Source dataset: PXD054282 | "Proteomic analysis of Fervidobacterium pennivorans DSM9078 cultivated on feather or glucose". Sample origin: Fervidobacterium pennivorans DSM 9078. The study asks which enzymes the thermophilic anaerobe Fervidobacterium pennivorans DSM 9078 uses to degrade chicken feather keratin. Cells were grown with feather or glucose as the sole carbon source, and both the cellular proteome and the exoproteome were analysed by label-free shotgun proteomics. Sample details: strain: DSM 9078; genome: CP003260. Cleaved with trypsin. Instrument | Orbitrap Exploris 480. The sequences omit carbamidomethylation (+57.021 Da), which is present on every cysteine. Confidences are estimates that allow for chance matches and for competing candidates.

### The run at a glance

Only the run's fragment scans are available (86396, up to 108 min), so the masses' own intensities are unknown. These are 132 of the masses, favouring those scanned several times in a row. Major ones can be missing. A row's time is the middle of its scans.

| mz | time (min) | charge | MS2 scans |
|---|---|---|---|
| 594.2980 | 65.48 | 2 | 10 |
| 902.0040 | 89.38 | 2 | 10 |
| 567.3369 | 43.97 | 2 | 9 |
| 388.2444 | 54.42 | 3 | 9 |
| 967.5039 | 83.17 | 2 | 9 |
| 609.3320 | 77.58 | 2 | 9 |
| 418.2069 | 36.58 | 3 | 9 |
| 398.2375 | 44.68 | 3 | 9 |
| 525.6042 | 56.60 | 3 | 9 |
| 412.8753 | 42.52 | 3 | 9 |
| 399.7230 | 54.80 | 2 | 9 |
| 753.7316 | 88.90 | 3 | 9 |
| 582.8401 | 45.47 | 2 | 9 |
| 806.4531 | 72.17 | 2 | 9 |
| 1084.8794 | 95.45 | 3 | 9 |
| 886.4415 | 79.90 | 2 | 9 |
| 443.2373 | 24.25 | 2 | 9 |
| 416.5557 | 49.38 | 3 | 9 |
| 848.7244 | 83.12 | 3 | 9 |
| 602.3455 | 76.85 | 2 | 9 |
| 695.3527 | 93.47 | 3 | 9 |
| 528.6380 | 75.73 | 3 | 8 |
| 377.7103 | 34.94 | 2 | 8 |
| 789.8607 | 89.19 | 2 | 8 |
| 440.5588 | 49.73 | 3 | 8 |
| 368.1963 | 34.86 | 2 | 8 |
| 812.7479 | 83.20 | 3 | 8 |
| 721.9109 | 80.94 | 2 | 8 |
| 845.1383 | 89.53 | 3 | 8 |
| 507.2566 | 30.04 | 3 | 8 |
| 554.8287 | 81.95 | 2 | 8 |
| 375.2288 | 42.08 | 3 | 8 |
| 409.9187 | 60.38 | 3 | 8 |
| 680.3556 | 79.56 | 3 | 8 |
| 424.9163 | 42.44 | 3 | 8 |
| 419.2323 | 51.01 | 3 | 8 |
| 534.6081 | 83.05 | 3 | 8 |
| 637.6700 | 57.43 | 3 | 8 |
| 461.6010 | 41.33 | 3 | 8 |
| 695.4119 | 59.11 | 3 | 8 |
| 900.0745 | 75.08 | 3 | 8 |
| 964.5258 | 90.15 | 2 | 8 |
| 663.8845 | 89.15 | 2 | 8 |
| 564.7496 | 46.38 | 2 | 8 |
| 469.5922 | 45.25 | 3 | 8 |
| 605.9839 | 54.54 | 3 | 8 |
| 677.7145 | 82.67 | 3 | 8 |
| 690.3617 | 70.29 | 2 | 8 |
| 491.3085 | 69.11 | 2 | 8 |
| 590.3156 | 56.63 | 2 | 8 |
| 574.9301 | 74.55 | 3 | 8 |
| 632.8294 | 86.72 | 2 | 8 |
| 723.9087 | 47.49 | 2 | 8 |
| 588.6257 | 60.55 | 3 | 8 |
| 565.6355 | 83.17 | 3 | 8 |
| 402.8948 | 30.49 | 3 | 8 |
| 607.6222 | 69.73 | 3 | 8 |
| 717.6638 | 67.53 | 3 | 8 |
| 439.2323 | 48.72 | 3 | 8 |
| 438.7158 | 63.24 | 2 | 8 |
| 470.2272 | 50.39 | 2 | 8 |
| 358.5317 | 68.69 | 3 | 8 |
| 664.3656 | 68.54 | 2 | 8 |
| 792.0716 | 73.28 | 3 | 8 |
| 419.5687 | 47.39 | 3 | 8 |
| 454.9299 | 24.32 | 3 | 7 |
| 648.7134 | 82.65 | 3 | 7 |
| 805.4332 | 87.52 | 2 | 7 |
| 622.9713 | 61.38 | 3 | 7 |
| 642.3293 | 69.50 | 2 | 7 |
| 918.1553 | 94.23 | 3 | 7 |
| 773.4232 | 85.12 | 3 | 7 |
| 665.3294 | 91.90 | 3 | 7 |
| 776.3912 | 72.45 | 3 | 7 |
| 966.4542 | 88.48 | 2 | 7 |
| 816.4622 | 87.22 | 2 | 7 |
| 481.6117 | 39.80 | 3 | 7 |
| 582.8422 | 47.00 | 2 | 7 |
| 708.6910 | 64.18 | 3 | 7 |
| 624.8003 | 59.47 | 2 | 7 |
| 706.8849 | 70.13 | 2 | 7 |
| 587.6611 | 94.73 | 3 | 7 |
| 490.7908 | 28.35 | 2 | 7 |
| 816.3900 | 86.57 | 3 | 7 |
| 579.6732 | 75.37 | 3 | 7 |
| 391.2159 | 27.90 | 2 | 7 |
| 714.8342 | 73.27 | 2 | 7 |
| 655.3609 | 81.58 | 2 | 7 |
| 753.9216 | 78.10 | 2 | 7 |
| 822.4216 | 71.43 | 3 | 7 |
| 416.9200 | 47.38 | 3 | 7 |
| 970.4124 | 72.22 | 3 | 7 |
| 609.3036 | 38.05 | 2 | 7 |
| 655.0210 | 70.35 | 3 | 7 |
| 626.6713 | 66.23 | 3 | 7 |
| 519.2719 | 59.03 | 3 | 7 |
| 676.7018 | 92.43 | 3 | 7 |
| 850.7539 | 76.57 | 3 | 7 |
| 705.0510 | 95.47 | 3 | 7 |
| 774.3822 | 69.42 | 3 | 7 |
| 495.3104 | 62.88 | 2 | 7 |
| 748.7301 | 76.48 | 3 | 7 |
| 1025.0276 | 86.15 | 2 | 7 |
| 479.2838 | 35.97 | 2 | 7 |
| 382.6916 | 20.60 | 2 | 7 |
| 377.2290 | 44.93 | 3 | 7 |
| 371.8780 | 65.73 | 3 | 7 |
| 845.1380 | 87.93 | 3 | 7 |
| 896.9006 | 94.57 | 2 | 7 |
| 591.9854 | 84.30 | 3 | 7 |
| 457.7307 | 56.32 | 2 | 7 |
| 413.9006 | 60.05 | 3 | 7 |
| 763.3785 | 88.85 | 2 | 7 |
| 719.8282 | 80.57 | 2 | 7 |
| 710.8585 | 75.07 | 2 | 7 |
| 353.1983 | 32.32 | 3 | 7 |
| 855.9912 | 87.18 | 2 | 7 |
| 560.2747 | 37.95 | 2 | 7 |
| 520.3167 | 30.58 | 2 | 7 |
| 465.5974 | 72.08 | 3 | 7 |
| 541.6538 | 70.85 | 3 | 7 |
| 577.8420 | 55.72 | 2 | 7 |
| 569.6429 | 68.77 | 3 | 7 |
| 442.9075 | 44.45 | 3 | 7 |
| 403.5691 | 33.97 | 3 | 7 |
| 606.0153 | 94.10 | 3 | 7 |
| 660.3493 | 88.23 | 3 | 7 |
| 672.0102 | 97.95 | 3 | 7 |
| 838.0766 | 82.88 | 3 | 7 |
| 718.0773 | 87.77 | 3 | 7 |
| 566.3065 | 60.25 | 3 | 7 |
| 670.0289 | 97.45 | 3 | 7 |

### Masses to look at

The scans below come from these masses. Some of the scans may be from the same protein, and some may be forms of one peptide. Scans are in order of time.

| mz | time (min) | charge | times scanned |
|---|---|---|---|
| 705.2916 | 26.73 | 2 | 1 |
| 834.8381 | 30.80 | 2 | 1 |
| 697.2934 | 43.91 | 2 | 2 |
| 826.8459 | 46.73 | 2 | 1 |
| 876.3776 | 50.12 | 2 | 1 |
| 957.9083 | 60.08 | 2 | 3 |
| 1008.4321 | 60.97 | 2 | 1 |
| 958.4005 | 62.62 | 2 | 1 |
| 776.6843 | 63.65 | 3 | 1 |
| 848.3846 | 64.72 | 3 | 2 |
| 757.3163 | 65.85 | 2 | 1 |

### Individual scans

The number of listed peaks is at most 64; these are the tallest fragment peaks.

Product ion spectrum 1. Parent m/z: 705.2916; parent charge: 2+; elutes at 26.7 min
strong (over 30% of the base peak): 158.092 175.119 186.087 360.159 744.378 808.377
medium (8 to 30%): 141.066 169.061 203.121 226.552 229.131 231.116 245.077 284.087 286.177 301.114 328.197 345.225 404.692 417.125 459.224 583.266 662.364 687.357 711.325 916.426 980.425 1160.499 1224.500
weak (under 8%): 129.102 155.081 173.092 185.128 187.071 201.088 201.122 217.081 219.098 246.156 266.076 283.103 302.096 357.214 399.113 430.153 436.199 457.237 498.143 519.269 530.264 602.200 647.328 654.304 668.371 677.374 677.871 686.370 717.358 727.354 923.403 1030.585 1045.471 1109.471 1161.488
First choice: NADEGDPGAFM[Oxidation]NR (prob. 0.99)
From: NADH:ubiquinone oxidoreductase, NADH-binding (51 kD) subunit (Ferpe_0861, H9UBT2)
Interpreted peaks:
y7	808.377
y7-CH4SO	744.378
y1	175.119
b2	186.087
a2	158.092
y7 2+	404.692
int(DE)	245.077
b3	301.114
y9	980.425
y9-CH4SO	916.426
b2-NH3	169.061
y11-CH4SO	1160.499
b3-NH3	284.087
y11	1224.500
y4	583.266
int(DEGD)	417.125
y6	711.325
y10-CH4SO	1045.471
int(DEG)	302.096
y10	1109.471
int(AD)	187.071
y4-CH4SO	519.269
b3-H2O	283.103
int(DE-CO)	217.081
b4	430.153
y3	436.199
y5	654.304
y6-CH4SO	647.328
y8	923.403
int(PG)	155.081
b6	602.200

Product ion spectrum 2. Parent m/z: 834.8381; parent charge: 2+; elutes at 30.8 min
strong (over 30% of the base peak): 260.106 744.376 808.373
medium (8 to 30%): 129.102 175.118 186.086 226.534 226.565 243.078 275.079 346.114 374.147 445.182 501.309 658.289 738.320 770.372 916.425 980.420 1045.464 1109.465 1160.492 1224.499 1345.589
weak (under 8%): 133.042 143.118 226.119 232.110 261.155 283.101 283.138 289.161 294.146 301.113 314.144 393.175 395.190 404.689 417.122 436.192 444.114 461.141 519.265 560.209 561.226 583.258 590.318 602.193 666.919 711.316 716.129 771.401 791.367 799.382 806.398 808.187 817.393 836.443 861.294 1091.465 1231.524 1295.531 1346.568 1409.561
Against scan 1, the neutral mass is about 259.09 Da heavier. The peaks in common include scan 1's y3, y4, y6, y7, y7 2+, y9, y10 and y11. Moved by the same mass: scan 1's b2 to 445.182 (b4 here), b3 to 560.209 (b5 here), b6 to 861.294 (b8 here).
First choice: VCNADEGDPGAFM[Oxidation]NR (prob. 0.99)
From: NADH:ubiquinone oxidoreductase, NADH-binding (51 kD) subunit (Ferpe_0861, H9UBT2)
Interpreted peaks:
y7	808.373
y7-CH4SO	744.376
b2	260.106
y9	980.420
y9-CH4SO	916.425
y1	175.118
y10	1109.465
b3	374.147
y11	1224.499
y11-CH4SO	1160.492
int(CN)	275.079
b4	445.182
y10-CH4SO	1045.464
int(NA)	186.086
int(CNA)	346.114
a2	232.110
y12-CH4SO	1231.524
y4	583.258
y13	1409.561
y12	1295.531
y3	436.192
int(CNAD)	461.141
y10-H2O	1091.465
int(NAD)	301.113
y6	711.316
imm(C(cam))	133.042
b5	560.209
int(PGA)	226.119
y7 2+	404.689
int(DEGD)	417.122
y4-CH4SO	519.265
y2	289.161
b8	861.294

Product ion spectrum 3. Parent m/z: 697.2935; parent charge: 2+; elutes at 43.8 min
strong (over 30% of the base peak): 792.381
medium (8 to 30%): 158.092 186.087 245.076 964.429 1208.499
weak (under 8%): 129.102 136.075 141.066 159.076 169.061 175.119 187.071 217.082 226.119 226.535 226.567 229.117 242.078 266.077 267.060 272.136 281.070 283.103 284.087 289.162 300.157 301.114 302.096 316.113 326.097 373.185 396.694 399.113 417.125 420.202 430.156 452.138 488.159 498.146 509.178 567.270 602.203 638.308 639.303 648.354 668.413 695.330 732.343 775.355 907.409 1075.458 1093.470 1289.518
Against scan 1, the neutral mass is about 16.00 Da lighter. The peaks in common include scan 1's b2, b3, b4, b6 and y1. Moved by the same mass: scan 1's y3 to 420.202, y4 to 567.270, y5 to 638.308, y6 to 695.330, y7 to 792.381.
First choice: NADEGDPGAFMNR (prob. 0.99)
From: NADH:ubiquinone oxidoreductase, NADH-binding (51 kD) subunit (Ferpe_0861, H9UBT2)
Interpreted peaks:
y7	792.381
b2	186.087
a2	158.092
y11	1208.499
y9	964.429
int(DE)	245.076
y10	1093.470
b3	301.114
y4	567.270
b2-NH3	169.061
y7 2+	396.694
y6	695.330
y1	175.119
b3-NH3	284.087
y7-NH3	775.355
y3	420.202
int(DEGD)	417.125
y8	907.409
int(DEG)	302.096
b3-H2O	283.103
y2	289.162
int(DE-CO)	217.082
y5	638.308
int(AD)	187.071
b4	430.156
y2-NH3	272.136
int(PGA)	226.119
y10-H2O	1075.458
int(PGAF)	373.185
b6	602.203
int(AD-CO)	159.076
int(ADE)	316.113

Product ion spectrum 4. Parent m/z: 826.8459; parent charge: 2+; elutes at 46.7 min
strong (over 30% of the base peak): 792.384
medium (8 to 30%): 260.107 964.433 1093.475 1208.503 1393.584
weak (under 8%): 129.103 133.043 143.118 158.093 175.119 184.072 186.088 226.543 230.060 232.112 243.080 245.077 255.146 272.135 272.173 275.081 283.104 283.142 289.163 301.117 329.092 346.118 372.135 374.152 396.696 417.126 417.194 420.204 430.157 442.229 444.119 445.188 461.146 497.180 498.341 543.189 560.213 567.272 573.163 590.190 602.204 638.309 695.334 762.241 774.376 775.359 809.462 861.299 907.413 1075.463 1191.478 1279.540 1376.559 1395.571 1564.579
Against scan 2, this peptide measures about 15.98 Da lighter. The peaks in common include that scan's b2, b3, b4, b5, b8, y1 and y2. Moved by the same mass, divided by the ion's charge: that scan's y3 to 420.204, y4 to 567.272, y6 to 695.334, y7 to 792.384, y7 2+ to 396.696.
First choice: VCNADEGDPGAFMNR (prob. 0.99)
From: NADH:ubiquinone oxidoreductase, NADH-binding (51 kD) subunit (Ferpe_0861, H9UBT2)
Interpreted peaks:
y7	792.384
b2	260.107
y11	1208.503
y9	964.433
y13	1393.584
y10	1093.475
int(CN)	275.081
y4	567.272
y12	1279.540
b3	374.152
a2	232.112
int(CNA)	346.118
y1	175.119
y3	420.204
y7-NH3	775.359
b4	445.188
int(CNAD)	461.146
int(NA)	186.088
y2	289.163
y8	907.413
imm(C(cam))	133.043
y6	695.334
y13-NH3	1376.559
y10-H2O	1075.463
y1-NH3	158.093
b5	560.213
y5	638.309
int(NAD)	301.117
a4	417.194
b5-NH3	543.189
int(DE)	245.077
y7 2+	396.696
y2-NH3	272.135
y11-NH3	1191.478
int(DEGD)	417.126
int(NADE)	430.157
b8	861.299

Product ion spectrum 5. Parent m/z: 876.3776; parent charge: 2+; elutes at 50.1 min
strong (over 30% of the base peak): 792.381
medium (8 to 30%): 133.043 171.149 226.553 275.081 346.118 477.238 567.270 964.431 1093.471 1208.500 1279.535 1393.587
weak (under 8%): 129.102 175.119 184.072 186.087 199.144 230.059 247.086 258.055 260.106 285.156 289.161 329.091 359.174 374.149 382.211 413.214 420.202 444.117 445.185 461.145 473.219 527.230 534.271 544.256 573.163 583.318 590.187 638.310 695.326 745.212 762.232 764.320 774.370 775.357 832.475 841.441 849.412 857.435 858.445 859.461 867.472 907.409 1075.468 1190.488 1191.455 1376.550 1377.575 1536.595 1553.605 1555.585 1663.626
Against scan 4, this peptide measures about 99.06 Da heavier. Shared peaks include that scan's y6, y7, y8, y9, y10, y11, y12 and y13. Moved by the same mass: that scan's b2 to 359.174 (b3 here), b3 to 473.219 (b4 here), b4 to 544.256 (b5 here).
First choice: VVCNADEGDPGAFMNR (prob. 0.99)
From: NADH:ubiquinone oxidoreductase, NADH-binding (51 kD) subunit (Ferpe_0861, H9UBT2)
Interpreted peaks:
y7	792.381
imm(C(cam))	133.043
y11	1208.500
a2	171.149
y9	964.431
int(CN)	275.081
y10	1093.471
y12	1279.535
int(CNA)	346.118
y13	1393.587
y4	567.270
b2	199.144
b3	359.174
y3	420.202
y1	175.119
int(CNAD)	461.145
b5	544.256
y2	289.161
y14	1553.605
y8	907.409
y7-NH3	775.357
int(VCNA)	445.185
y6	695.326
int(VC)	260.106
y10-H2O	1075.468
y14-NH3	1536.595
y5	638.310
b5-NH3	527.230
y13-NH3	1376.550
int(NA)	186.087
int(VCN)	374.149
y11-H2O	1190.488
b4	473.219
int(CN-CO)	247.086

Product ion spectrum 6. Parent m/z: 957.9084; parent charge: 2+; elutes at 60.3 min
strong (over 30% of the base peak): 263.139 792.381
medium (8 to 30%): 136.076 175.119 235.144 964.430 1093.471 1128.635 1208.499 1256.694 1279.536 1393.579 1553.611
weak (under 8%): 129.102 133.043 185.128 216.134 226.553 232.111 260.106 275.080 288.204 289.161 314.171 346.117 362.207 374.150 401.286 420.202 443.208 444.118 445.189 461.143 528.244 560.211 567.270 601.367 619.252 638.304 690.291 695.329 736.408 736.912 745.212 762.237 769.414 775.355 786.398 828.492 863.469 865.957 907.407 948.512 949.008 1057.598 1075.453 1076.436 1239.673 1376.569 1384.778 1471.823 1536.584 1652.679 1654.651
Relative to scan 5, the neutral mass is about 163.06 Da heavier. Shared peaks include scan 5's y7, y8, y9, y10, y11, y12, y13 and y14. Moved by the same mass: scan 5's b2 to 362.207 (b3 here).
First choice: YVVCNADEGDPGAFMNR (prob. 0.99)
From: NADH:ubiquinone oxidoreductase, NADH-binding (51 kD) subunit (Ferpe_0861, H9UBT2)
Interpreted peaks:
y7	792.381
b2	263.139
a2	235.144
y11	1208.499
imm(Y)	136.076
y9	964.430
y13	1393.579
y14	1553.611
y10	1093.471
y12	1279.536
y1	175.119
y4	567.270
int(VC)	260.106
int(CN)	275.080
b3	362.207
int(CNA)	346.117
y3	420.202
y7-NH3	775.355
y2	289.161
y15	1652.679
y8	907.407
imm(C(cam))	133.043
int(CNAD)	461.143
int(VCN)	374.150
y5	638.304
y6	695.329
int(VCNA)	445.189
y10-H2O	1075.453
y14-NH3	1536.584
int(VC-CO)	232.111
b5-NH3	619.252
b6-NH3	690.291
y10-NH3	1076.436
Likely also present: LAEESKQATQNIAEILR [z=2] - b2 185.128, y2 288.204, b3 314.171, y3 401.286, y5 601.367, b7 786.398, y7 828.492, y9 1057.598, y10 1128.635, y11 1256.694, y13 1471.823

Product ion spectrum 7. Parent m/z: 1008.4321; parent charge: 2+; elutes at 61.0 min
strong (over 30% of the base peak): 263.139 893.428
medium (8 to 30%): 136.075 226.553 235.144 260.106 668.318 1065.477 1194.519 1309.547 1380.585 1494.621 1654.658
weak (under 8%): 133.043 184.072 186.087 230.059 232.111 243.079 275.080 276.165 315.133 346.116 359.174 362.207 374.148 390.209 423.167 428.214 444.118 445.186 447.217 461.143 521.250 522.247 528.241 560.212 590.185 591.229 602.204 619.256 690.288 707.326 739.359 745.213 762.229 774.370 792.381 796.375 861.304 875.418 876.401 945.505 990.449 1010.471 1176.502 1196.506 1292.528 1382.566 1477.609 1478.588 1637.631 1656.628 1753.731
Compared with scan 6, the neutral mass is about 101.05 Da heavier. The peaks in common include scan 6's b2 and b3. Shifted by that mass: scan 6's y1 to 276.165 (y2 here), y2 to 390.209 (y3 here), y3 to 521.250 (y4 here), y4 to 668.318 (y5 here), y5 to 739.359 (y6 here).
First choice: YVVCNADEGDPGAFMNRT (prob. 0.99)
From: NADH:ubiquinone oxidoreductase, NADH-binding (51 kD) subunit (Ferpe_0861, H9UBT2)
Interpreted peaks:
y8	893.428
b2	263.139
a2	235.144
y12	1309.547
imm(Y)	136.075
y10	1065.477
y11	1194.519
y5	668.318
y14	1494.621
y13	1380.585
y15	1654.658
int(VC)	260.106
y4	521.250
b3	362.207
int(CN)	275.080
y3	390.209
int(CNA)	346.116
y8-NH3	876.401
int(CNAD)	461.143
y16	1753.731
imm(C(cam))	133.043
int(VCN)	374.148
y7	796.375
int(VCNA)	445.186
b5-NH3	619.256
y6	739.359
b6-NH3	690.288
y2	276.165
int(VC-CO)	232.111
y11-H2O	1176.502
y15-NH3	1637.631
b14-H2O	1477.609
y8-H2O	875.418
int(VVC)	359.174
b14-NH3	1478.588
y9-H2O	990.449
int(NA)	186.087
y12-NH3	1292.528

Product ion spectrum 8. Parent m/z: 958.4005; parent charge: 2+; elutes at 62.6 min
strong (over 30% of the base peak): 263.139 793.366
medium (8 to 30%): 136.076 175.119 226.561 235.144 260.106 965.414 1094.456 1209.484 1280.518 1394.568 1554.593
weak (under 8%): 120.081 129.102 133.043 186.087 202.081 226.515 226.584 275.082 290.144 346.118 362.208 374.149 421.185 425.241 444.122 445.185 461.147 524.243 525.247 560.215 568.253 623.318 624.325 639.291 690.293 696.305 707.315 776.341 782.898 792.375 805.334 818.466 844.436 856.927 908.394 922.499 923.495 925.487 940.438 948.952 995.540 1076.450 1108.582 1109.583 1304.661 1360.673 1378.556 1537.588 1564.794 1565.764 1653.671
Compared with scan 6, this peptide measures about 0.98 Da heavier. Shared peaks include scan 6's b2, b3 and y1. Shifted by that mass: that scan's y2 to 290.144, y3 to 421.185, y4 to 568.253, y5 to 639.291, y6 to 696.305.
First choice: YVVCNADEGDPGAFMN[Deamidated]R (prob. 0.99)
From: NADH:ubiquinone oxidoreductase, NADH-binding (51 kD) subunit (Ferpe_0861, H9UBT2)
Interpreted peaks:
y7	793.366
b2	263.139
a2	235.144
y11	1209.484
imm(Y)	136.076
y9	965.414
y10	1094.456
y1	175.119
y12	1280.518
y13	1394.568
y14	1554.593
int(VC)	260.106
y4	568.253
y15	1653.671
y3	421.185
b3	362.208
int(CN)	275.082
y8	908.394
imm(F)	120.081
imm(C(cam))	133.043
int(VCN)	374.149
int(CNAD)	461.147
y14-NH3	1537.588
int(CNA)	346.118
y10-H2O	1076.450
y2	290.144
y6	696.305
int(VCNA)	445.185
y7-NH3	776.341
b6	707.315
int(NA)	186.087
y5	639.291
b6-NH3	690.293

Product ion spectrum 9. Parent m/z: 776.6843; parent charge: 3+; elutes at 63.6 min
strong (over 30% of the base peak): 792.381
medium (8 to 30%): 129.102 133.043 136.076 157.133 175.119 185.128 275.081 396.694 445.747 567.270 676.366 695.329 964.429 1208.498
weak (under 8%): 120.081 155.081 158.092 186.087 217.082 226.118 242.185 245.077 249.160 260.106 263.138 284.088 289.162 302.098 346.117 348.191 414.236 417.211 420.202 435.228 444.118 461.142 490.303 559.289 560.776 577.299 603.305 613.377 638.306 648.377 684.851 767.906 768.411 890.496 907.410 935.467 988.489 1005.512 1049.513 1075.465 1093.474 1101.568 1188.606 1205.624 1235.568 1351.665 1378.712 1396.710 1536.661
Against scan 6, the neutral mass is about 413.23 Da heavier. Shared peaks include scan 6's y4, y5, y6, y7, y8, y9, y10 and y11. Moved by the same mass: that scan's b2 to 676.366 (b6 here).
First choice: GDIKYVVCNADEGDPGAFMNR (prob. 0.99)
From: NADH:ubiquinone oxidoreductase, NADH-binding (51 kD) subunit (Ferpe_0861, H9UBT2)
Interpreted peaks:
y7	792.381
y7 2+	396.694
y6	695.329
b6	676.366
y1	175.119
imm(Y)	136.076
y4	567.270
y9	964.429
imm(C(cam))	133.043
y11	1208.498
int(CN)	275.081
y5	638.306
b5	577.299
y10	1093.474
y3	420.202
b8	935.467
int(DE)	245.077
int(PG)	155.081
y8	907.410
int(CNAD)	461.142
int(PGA)	226.118
int(CNA)	346.117
y2	289.162
int(NA)	186.087
int(KYVV)	490.303
int(DE-CO)	217.082
b9	1049.513
int(VC)	260.106
int(DEG)	302.098
b14	1536.661
b4	414.236
y10-H2O	1075.465
int(DEG-H2O)	284.088
b5-H2O	559.289
y1-NH3	158.092
int(IK)	242.185
imm(F)	120.081
int(YV)	263.138
b11	1235.568
b10 2+	560.776

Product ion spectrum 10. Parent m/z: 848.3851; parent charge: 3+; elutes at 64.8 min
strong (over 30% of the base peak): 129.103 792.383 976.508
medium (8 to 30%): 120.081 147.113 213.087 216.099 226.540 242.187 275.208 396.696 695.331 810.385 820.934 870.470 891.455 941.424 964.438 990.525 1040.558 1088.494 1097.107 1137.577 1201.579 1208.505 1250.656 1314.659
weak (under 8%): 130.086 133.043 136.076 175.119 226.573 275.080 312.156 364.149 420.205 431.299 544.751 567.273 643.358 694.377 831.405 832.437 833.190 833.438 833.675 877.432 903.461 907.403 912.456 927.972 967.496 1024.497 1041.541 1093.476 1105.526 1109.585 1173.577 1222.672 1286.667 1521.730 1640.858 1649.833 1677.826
Against scan 9, this peptide measures about 215.10 Da heavier. Shared peaks include scan 9's y1, y3, y4, y6, y8, y9, y10 and y11. Moved by the same mass: scan 9's b5 to 792.383 (b7 here), b6 to 891.455 (b8 here).
First choice: SQGDIKYVVCNADEGDPGAFMNR (prob. 0.99)
From: NADH:ubiquinone oxidoreductase, NADH-binding (51 kD) subunit (Ferpe_0861, H9UBT2)
Interpreted peaks:
b7	792.383
imm(F)	120.081
b7 2+	396.696
b2	216.099
y11	1208.505
b8	891.455
y9	964.438
b9	990.525
y6	695.331
y4	567.273
y10	1093.476
imm(Y)	136.076
y3	420.205
y1	175.119
imm(C(cam))	133.043
y8	907.403

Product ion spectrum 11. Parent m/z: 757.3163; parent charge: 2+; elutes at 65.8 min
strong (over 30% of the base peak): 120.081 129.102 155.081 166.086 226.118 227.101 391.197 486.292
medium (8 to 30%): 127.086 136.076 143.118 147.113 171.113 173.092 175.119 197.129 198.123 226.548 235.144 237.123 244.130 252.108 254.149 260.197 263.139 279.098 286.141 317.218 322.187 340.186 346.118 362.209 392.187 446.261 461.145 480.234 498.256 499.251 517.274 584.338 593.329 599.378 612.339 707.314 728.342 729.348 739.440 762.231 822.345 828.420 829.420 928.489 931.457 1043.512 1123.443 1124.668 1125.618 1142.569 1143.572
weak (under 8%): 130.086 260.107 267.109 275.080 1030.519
Relative to scan 6, the neutral mass is about 401.18 Da lighter. Recurring here: scan 6's b2 and b3. Moved by the same mass: scan 6's y4 to 166.086 (y1 here), y5 to 237.123 (y2 here), y7 to 391.197 (y4 here).
First choice: YVVCNADEGDPGAF (prob. 0.99)
From: NADH:ubiquinone oxidoreductase, NADH-binding (51 kD) subunit (Ferpe_0861, H9UBT2)
Interpreted peaks:
y4	391.197
int(PGA)	226.118
y1	166.086
imm(F)	120.081
imm(Y)	136.076
b2	263.139
a2	235.144
y2	237.123
b10	1123.443
int(CNA)	346.118
b3	362.209
int(CNAD)	461.145
b6	707.314
b7	822.345

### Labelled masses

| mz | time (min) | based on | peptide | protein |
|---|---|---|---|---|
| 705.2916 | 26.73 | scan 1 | NADEGDPGAFM[Oxidation]NR | NADH:ubiquinone oxidoreductase, NADH-binding (51 kD) subunit (H9UBT2) |
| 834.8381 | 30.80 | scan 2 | VCNADEGDPGAFM[Oxidation]NR | NADH:ubiquinone oxidoreductase, NADH-binding (51 kD) subunit (H9UBT2) |
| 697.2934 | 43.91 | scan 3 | NADEGDPGAFMNR | NADH:ubiquinone oxidoreductase, NADH-binding (51 kD) subunit (H9UBT2) |
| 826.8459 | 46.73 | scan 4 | VCNADEGDPGAFMNR | NADH:ubiquinone oxidoreductase, NADH-binding (51 kD) subunit (H9UBT2) |
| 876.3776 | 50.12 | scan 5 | VVCNADEGDPGAFMNR | NADH:ubiquinone oxidoreductase, NADH-binding (51 kD) subunit (H9UBT2) |
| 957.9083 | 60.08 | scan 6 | YVVCNADEGDPGAFMNR | NADH:ubiquinone oxidoreductase, NADH-binding (51 kD) subunit (H9UBT2) |
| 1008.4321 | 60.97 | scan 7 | YVVCNADEGDPGAFMNRT | NADH:ubiquinone oxidoreductase, NADH-binding (51 kD) subunit (H9UBT2) |
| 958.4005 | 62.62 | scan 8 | YVVCNADEGDPGAFMN[Deamidated]R | NADH:ubiquinone oxidoreductase, NADH-binding (51 kD) subunit (H9UBT2) |
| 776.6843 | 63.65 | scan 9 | GDIKYVVCNADEGDPGAFMNR | NADH:ubiquinone oxidoreductase, NADH-binding (51 kD) subunit (H9UBT2) |
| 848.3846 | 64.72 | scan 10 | SQGDIKYVVCNADEGDPGAFMNR | NADH:ubiquinone oxidoreductase, NADH-binding (51 kD) subunit (H9UBT2) |
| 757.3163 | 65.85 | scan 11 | YVVCNADEGDPGAF | NADH:ubiquinone oxidoreductase, NADH-binding (51 kD) subunit (H9UBT2) |

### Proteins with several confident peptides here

- Scans 1, 2, 3, 4, 5, 6, 7, 8, 9, 10 and 11: 8 peptides of NADH:ubiquinone oxidoreductase, NADH-binding (51 kD) subunit (Ferpe_0861, H9UBT2). These scans cover residues 221-244 of its 634 residues.